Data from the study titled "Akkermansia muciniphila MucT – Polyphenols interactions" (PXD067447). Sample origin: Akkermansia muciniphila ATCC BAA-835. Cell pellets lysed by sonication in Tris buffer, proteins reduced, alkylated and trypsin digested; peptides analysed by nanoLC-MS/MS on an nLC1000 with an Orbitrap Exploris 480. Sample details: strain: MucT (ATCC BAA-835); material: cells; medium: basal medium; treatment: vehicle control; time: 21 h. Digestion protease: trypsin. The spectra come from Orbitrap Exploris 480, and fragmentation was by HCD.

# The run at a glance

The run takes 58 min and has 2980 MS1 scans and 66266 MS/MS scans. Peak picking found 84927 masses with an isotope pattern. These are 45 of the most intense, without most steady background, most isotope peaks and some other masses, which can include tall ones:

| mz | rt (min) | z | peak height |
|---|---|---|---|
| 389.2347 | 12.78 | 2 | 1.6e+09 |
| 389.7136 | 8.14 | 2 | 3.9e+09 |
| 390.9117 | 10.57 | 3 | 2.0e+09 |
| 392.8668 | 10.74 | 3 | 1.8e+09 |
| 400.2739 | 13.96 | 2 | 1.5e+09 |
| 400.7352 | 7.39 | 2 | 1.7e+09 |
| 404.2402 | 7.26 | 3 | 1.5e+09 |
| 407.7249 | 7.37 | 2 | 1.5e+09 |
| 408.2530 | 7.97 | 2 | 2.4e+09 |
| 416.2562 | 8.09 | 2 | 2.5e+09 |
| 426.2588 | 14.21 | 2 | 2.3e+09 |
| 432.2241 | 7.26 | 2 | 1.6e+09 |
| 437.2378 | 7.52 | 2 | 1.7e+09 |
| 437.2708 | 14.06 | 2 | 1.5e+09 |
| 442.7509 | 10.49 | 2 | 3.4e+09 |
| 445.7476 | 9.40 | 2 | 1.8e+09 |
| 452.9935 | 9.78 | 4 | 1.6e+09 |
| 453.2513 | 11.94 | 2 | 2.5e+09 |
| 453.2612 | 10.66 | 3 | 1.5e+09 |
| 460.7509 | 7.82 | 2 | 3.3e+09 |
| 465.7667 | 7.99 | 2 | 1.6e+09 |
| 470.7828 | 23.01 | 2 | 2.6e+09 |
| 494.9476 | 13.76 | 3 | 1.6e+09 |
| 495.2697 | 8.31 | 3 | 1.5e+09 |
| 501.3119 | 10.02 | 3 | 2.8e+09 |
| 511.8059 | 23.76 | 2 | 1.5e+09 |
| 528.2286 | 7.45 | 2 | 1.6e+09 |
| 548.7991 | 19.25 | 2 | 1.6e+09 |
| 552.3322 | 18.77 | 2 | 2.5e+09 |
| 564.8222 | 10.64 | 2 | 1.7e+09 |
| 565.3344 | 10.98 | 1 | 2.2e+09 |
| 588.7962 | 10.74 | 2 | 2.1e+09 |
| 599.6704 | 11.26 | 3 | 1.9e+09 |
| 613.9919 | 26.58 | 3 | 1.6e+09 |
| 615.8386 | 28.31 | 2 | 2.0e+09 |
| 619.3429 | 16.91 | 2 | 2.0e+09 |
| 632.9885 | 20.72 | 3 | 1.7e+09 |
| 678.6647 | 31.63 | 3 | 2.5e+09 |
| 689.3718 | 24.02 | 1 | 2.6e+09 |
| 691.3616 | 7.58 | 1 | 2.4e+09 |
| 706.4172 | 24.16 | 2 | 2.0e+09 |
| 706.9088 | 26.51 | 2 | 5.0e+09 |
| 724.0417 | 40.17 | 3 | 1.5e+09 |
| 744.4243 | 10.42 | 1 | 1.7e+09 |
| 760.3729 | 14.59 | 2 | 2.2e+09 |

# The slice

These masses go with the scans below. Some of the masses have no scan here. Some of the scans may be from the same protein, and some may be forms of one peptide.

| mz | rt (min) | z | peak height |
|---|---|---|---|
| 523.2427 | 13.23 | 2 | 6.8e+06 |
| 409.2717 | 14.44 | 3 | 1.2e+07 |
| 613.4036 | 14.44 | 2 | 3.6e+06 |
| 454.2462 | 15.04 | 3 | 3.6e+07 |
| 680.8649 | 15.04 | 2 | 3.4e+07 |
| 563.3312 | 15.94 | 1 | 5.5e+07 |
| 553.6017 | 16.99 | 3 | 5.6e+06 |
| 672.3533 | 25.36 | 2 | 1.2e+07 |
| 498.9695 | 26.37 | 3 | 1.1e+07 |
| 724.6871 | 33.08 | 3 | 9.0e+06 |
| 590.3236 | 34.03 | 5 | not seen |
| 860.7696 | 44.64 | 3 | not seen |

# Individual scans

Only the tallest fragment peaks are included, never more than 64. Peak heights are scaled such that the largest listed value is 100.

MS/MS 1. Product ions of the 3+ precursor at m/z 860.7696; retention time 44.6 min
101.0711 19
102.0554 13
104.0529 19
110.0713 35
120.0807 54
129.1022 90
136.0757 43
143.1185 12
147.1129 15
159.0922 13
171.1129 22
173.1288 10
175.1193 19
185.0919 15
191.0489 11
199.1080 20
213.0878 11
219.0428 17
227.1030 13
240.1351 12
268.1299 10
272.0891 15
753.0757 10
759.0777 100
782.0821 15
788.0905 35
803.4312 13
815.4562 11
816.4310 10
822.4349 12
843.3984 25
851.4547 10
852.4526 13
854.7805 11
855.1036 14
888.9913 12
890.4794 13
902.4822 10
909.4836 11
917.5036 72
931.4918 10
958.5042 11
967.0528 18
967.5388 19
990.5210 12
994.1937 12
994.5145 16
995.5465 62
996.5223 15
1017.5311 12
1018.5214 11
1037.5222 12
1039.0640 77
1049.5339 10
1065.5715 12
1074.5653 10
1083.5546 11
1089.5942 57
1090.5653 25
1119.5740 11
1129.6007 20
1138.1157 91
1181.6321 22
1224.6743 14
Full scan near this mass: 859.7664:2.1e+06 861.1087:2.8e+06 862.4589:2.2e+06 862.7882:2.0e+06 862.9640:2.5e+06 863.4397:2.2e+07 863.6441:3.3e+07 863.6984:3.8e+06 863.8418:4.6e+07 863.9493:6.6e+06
Best hit: DCSPTSGVGFIRQLEEAVRPYGAK
Match confidence: 99%
Assignments: 101.0711: imm(Q); 102.0554: imm(E); 120.0807: imm(F); 129.1022: y1-H2O; 136.0757: imm(Y); 143.1185: int AV-CO; 147.1129: y1; 171.1129: int AV; 185.0919: int SP; 191.0489: a2; 199.1080: int PT; 219.0428: b2; 759.0777: y21+++; 788.0905: y22+++; 815.4562: y14++; 888.9913: y15++; 917.5036: y16++; 995.5465: y18++; 1039.0640: y19++; 1089.5942: y20++; 1119.5740: y10; 1129.6007: y21-NH3++; 1138.1157: y21++; 1181.6321: y22++

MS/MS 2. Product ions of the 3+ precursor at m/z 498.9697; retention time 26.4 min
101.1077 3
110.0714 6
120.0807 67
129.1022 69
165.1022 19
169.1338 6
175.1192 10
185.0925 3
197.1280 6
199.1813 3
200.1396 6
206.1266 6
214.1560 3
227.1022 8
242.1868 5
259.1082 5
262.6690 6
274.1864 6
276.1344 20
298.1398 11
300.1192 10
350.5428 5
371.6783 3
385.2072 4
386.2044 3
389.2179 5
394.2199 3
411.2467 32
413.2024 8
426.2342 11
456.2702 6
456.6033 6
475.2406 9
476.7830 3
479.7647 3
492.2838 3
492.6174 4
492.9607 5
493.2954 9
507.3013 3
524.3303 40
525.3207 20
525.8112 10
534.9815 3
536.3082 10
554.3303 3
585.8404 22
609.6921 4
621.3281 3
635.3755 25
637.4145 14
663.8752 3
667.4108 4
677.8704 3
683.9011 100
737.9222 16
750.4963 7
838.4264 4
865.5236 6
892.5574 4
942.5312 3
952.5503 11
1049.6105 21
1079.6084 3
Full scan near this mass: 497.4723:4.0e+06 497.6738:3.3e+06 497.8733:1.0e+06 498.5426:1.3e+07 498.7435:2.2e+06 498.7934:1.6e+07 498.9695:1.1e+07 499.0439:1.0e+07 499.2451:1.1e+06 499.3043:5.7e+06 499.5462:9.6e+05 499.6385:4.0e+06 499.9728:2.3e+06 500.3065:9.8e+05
Best hit: KPVVLVIRDGWGR
Match confidence: 99%
Assignments: 101.1077: a1; 175.1192: y1; 456.2702: y12+++; 456.6033: y12+++ isotope; 475.2406: y4; 479.7647: y8++; 492.9607: precursor-H2O+++; 493.2954: precursor-NH3+++; 536.3082: y9++; 585.8404: y10++; 635.3755: y11++; 683.9011: y12++
Likely interfering peptide: FQLKPEAKPSDLIIHVR (4+, m/z 498.54): 274.1864: y2; 276.1344: b2; 389.2179: b3; 411.2467: y3; 524.3303: y4; 637.4145: y5; 750.4963: y6; 865.5236: y7; 1049.6105: y9

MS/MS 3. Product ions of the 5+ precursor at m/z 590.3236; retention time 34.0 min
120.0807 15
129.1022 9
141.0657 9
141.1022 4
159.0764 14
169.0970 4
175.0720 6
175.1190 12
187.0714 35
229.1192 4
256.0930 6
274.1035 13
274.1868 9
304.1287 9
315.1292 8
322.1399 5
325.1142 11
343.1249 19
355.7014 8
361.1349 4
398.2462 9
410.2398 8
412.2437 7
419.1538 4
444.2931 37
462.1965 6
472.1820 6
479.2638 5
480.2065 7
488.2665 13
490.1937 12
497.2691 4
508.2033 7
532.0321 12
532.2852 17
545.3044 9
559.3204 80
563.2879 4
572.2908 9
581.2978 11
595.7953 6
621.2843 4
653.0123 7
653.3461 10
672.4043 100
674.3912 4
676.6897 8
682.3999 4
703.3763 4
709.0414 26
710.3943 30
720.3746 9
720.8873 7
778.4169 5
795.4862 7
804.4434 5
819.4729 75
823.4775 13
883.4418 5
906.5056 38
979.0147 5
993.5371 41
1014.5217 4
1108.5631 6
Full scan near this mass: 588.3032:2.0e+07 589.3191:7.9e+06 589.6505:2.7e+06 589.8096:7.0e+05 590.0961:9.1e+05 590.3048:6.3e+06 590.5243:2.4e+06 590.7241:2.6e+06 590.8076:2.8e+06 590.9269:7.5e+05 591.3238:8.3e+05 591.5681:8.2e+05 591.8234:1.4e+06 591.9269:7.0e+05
Best hit: ISRPAQGLPAGSGLSHADTLTLMKALEGR
Match confidence: 90%
Assignments: 175.1190: y1; 355.7014: b7++; 412.2437: b8++; 545.3044: y5; 653.0123: y19+++; 653.3461: y19+++ isotope; 676.6897: y20+++; 682.3999: a7; 709.0414: y21+++; 710.3943: b7; 778.4169: y14++; 795.4862: a8; 804.4434: y7; 823.4775: b8; 979.0147: y19++; 1014.5217: y20++
Likely interfering peptide: ADSSFLDGIVR (2+, m/z 590.30): 187.0714: b2; 274.1035: b3; 274.1868: y2; 361.1349: b4; 444.2931: y4; 508.2033: b5; 559.3204: y5; 621.2843: b6; 672.4043: y6; 819.4729: y7; 906.5056: y8; 993.5371: y9; 1108.5631: y10

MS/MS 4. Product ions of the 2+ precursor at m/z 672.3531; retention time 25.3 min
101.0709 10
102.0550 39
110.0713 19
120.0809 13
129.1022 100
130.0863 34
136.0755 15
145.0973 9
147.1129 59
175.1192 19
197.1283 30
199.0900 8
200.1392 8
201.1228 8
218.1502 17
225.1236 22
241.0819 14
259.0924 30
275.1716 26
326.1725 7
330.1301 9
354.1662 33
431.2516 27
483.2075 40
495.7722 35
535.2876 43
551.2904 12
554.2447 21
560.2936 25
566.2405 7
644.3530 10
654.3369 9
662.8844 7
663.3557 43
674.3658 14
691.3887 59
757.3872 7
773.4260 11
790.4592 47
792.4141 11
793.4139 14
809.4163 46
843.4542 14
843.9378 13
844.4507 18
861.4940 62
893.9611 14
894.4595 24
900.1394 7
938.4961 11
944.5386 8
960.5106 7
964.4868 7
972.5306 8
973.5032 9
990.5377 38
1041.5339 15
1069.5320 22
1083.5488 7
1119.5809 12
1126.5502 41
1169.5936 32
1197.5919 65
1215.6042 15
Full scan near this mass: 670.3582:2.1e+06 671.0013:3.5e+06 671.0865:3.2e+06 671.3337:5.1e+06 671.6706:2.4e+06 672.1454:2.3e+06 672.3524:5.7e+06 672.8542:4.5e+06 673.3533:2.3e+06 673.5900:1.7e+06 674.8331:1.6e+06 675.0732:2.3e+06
Best hit: [-17.0265]-QLEEAVRPYGAK
Match confidence: 99%
Assignments: 101.0709: imm(Q); 102.0550: imm(E); 129.1022: y1-H2O; 130.0863: y1-NH3; 136.0755: imm(Y); 147.1129: y1; 197.1283: a2; 200.1392: y2-H2O; 201.1228: y2-NH3; 218.1502: y2; 225.1236: b2; 241.0819: int EE-H2O; 259.0924: int EE; 275.1716: y3; 326.1725: a3; 330.1301: int EEA; 354.1662: b3; 431.2516: y8++; 483.2075: b4; 495.7722: y9++; 535.2876: y5; 551.2904: y10-H2O++; 554.2447: b5; 560.2936: y10++; 674.3658: y6-NH3; 691.3887: y6; 773.4260: y7-NH3; 790.4592: y7; 809.4163: b7; 861.4940: y8; 972.5306: y9-H2O; 973.5032: y9-NH3; 990.5377: y9; 1041.5339: a9; 1069.5320: b9; 1119.5809: y10; 1126.5502: b10; 1169.5936: a11; 1197.5919: b11

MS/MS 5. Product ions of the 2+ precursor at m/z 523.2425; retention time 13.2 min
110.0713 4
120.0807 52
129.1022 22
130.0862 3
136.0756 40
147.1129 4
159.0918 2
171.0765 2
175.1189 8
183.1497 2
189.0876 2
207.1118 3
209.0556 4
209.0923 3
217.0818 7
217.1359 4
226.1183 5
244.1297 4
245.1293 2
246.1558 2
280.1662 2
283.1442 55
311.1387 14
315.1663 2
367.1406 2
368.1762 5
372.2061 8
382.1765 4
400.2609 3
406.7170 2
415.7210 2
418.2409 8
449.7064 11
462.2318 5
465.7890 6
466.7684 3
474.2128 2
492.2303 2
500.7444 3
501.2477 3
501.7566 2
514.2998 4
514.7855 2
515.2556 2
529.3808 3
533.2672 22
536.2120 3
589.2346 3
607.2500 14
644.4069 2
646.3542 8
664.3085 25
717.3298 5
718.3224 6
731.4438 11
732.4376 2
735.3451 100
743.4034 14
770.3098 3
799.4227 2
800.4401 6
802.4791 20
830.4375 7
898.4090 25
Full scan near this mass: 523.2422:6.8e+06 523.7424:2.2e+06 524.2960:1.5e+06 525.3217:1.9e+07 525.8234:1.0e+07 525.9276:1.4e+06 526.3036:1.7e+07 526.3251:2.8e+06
Best hit: FYAMDRDK
Match confidence: 99%
Assignments: 120.0807: imm(F); 129.1022: y1-H2O; 130.0862: y1-NH3; 136.0756: imm(Y); 147.1129: y1; 244.1297: y2-H2O; 283.1442: a2; 311.1387: b2; 368.1762: y6++; 382.1765: b3; 418.2409: y3; 449.7064: y7++; 474.2128: int AMDR; 515.2556: y4-H2O; 533.2672: y4; 664.3085: y5; 717.3298: y6-H2O; 718.3224: y6-NH3; 735.3451: y6; 898.4090: y7
Likely interfering peptide: TDSPLASEAR (2+, m/z 523.76): 175.1189: y1; 217.0818: b2; 246.1558: y2; 462.2318: y4; 646.3542: y6; 743.4034: y7; 830.4375: y8

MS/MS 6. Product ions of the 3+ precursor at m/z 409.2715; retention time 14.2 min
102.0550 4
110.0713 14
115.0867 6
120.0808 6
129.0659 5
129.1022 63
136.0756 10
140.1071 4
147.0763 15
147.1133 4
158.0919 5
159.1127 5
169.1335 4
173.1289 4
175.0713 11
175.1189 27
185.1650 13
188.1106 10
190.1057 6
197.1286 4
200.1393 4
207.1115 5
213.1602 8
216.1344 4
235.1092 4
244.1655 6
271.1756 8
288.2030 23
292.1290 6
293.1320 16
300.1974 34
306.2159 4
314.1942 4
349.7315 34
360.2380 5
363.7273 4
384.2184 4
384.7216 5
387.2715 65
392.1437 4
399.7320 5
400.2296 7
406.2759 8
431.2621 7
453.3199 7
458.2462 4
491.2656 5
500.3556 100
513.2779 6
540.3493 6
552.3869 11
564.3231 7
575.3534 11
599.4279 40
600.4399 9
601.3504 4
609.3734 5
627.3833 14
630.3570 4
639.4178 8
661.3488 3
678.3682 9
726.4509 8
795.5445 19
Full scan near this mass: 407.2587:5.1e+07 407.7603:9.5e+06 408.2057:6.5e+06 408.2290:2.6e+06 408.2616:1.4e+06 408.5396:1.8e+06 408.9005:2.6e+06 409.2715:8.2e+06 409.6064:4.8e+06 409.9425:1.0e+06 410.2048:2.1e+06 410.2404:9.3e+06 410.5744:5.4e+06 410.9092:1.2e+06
Best hit: SSKKPVVLVIR
Match confidence: 99%
Assignments: 147.0763: a2; 158.0919: y1-NH3; 169.1335: int PV-CO; 175.0713: b2; 175.1189: y1; 185.1650: int VL-CO; 197.1286: int PV; 213.1602: int VL; 216.1344: b4++; 271.1756: y2-NH3; 288.2030: y2; 314.1942: b6++; 363.7273: b7++; 387.2715: y3; 431.2621: b4; 453.3199: int KKPV; 500.3556: y4; 599.4279: y5; 609.3734: b6-H2O; 627.3833: b6; 726.4509: b7; 795.5445: y7

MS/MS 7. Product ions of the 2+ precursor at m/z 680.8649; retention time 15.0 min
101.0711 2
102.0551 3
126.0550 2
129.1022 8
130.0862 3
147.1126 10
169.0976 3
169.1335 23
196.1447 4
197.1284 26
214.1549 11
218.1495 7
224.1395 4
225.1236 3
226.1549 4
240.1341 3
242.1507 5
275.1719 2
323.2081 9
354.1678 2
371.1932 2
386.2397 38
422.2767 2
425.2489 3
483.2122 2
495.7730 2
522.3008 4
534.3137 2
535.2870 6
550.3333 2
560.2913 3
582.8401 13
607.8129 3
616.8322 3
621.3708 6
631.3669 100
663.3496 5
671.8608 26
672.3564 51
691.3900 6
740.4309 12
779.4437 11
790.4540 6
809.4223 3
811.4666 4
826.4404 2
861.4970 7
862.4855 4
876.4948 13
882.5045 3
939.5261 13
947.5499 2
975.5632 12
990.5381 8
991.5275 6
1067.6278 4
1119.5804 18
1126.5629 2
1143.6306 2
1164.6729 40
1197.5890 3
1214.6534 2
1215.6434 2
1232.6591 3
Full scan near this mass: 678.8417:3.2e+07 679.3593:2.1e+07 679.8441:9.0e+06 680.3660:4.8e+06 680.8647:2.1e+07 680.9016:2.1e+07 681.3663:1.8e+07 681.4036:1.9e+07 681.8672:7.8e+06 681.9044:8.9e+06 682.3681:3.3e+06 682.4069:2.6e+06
Relative to scan 4, this peptide measures about 17.02 Da heavier. The peaks in common include scan 4's y5, y6, y7, y8, y9, y9++, y10 and y10++. Moved by the same mass: scan 4's b2 to 242.1507, b3 to 371.1932, b7 to 826.4404.
Best hit: QLEEAVRPYGAK
Match confidence: 99%
Assignments: 101.0711: a1; 102.0551: imm(E); 129.1022: y1-H2O; 130.0862: y1-NH3; 147.1126: y1; 214.1549: a2; 218.1495: y2; 224.1395: b2-H2O; 225.1236: b2-NH3; 242.1507: b2; 275.1719: y3; 354.1678: b3-NH3; 371.1932: b3; 483.2122: b4-NH3; 495.7730: y9++; 535.2870: y5; 560.2913: y10++; 607.8129: b11++; 616.8322: y11++; 671.8608: precursor-H2O++; 672.3564: precursor-NH3++; 691.3900: y6; 790.4540: y7; 809.4223: b7-NH3; 826.4404: b7; 861.4970: y8; 990.5381: y9; 1119.5804: y10; 1126.5629: b10-NH3; 1197.5890: b11-NH3; 1214.6534: y11-H2O; 1215.6434: y11-NH3; 1232.6591: y11

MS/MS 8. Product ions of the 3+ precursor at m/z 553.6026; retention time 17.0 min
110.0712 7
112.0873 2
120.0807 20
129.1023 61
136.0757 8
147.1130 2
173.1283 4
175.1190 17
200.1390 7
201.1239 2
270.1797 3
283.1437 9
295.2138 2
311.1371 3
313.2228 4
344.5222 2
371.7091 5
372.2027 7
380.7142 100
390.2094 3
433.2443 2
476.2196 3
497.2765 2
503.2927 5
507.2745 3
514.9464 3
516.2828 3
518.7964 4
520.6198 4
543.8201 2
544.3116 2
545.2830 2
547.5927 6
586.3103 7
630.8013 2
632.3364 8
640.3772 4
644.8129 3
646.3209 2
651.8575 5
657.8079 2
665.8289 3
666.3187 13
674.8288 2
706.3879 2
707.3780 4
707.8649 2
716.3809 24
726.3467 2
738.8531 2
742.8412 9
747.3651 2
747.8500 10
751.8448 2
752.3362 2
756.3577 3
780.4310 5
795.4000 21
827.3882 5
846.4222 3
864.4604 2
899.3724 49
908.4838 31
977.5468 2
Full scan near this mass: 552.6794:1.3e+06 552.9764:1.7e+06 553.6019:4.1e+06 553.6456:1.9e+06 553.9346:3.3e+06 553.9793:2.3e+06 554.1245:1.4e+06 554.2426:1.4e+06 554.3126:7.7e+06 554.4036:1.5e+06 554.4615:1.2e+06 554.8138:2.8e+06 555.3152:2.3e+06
Against scan 5, this peptide measures about 613.32 Da heavier. Recurring here: scan 5's b2. Shifted by that mass, divided by the ion's charge: scan 5's y6++ to 674.8288 (y10++ here), y7++ to 756.3577 (y11++ here).
Best hit: FYAMDRDKRWDR
Match confidence: 99%
Assignments: 112.0873: imm(R-NH3); 120.0807: imm(F); 136.0757: imm(Y); 175.1190: y1; 283.1437: a2; 311.1371: b2; 371.7091: y5-H2O++; 372.2027: y5-NH3++; 380.7142: y5++; 476.2196: y3; 507.2745: y7-H2O++; 516.2828: y7++; 547.5927: precursor-H2O+++; 586.3103: int DKRW; 630.8013: y9-NH3++; 632.3364: y4; 665.8289: y10-H2O++; 666.3187: y10-NH3++; 674.8288: y10++; 742.8412: b11++; 747.3651: y11-H2O++; 747.8500: y11-NH3++; 756.3577: y11++; 899.3724: b7
Likely interfering peptide: AKLYELGGTR (2+, m/z 554.31): 200.1390: b2; 313.2228: b3; 390.2094: y4; 503.2927: y5; 795.4000: y7; 908.4838: y8

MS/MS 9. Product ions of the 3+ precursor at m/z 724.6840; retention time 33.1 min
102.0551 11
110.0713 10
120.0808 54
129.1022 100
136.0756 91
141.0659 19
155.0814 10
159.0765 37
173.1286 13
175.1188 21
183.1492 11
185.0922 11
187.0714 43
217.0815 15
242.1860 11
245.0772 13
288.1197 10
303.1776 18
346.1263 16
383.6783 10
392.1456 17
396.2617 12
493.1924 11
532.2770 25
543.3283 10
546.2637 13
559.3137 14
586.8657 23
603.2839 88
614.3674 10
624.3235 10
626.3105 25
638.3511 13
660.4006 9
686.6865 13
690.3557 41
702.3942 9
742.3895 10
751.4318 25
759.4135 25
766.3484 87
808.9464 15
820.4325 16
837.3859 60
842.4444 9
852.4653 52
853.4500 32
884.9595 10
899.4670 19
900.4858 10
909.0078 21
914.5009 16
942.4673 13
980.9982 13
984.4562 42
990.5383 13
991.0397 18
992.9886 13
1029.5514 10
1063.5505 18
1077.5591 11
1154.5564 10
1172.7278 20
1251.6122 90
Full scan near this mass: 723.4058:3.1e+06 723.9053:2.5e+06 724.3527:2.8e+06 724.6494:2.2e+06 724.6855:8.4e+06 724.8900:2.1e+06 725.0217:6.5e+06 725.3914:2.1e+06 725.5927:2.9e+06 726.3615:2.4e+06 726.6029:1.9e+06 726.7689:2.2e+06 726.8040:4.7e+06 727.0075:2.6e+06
Best hit: GETDEFLKPGIFAYGNEQR as its M+1 isotope
Match confidence: 90%
Assignments: 102.0551: imm(E); 120.0808: imm(F); 136.0756: imm(Y); 155.0814: int PG; 159.0765: a2; 175.1188: y1; 187.0714: b2; 217.0815: int TD; 242.1860: int LK; 245.0772: int DE; 288.1197: b3; 303.1776: y2; 346.1263: int ETD; 383.6783: y6++; 392.1456: int DEF; 396.2617: int LKPG; 493.1924: int TDEF; 546.2637: y4; 603.2839: y5; 626.3105: y11++; 690.3557: y12++; 766.3484: y6; 820.4325: y14++; 837.3859: y7; 884.9595: y15++; 942.4673: y16++; 984.4562: y8; 992.9886: y17++; 1154.5564: y10; 1251.6122: y11

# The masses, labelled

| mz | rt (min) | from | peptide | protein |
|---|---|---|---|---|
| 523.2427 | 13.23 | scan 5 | FYAMDRDK | gpmI |
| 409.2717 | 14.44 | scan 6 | SSKKPVVLVIR | gpmI |
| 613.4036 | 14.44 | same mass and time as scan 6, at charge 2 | SSKKPVVLVIR | gpmI |
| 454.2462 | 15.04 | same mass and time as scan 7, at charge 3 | QLEEAVRPYGAK | gpmI |
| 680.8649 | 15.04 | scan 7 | QLEEAVRPYGAK | gpmI |
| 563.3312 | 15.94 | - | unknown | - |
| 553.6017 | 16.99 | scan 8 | FYAMDRDKRWDR | gpmI |
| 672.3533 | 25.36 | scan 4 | [-17.0265]-QLEEAVRPYGAK | gpmI |
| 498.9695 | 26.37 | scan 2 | KPVVLVIRDGWGR | gpmI |
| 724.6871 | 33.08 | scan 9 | GETDEFLKPGIFAYGNEQR as its M+1 isotope | gpmI |
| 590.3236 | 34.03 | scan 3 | ISRPAQGLPAGSGLSHADTLTLMKALEGR | recR |
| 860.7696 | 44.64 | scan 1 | DCSPTSGVGFIRQLEEAVRPYGAK | gpmI |

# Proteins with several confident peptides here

- Scans 1, 2, 4, 5, 6, 7, 8 and 9: 7 peptides of 2,3-bisphosphoglycerate-independent phosphoglycerate mutase (gpmI, B2UMU5). These scans cover residues 2-17, 159-182, 190-201 and 232-250 of its 514 residues.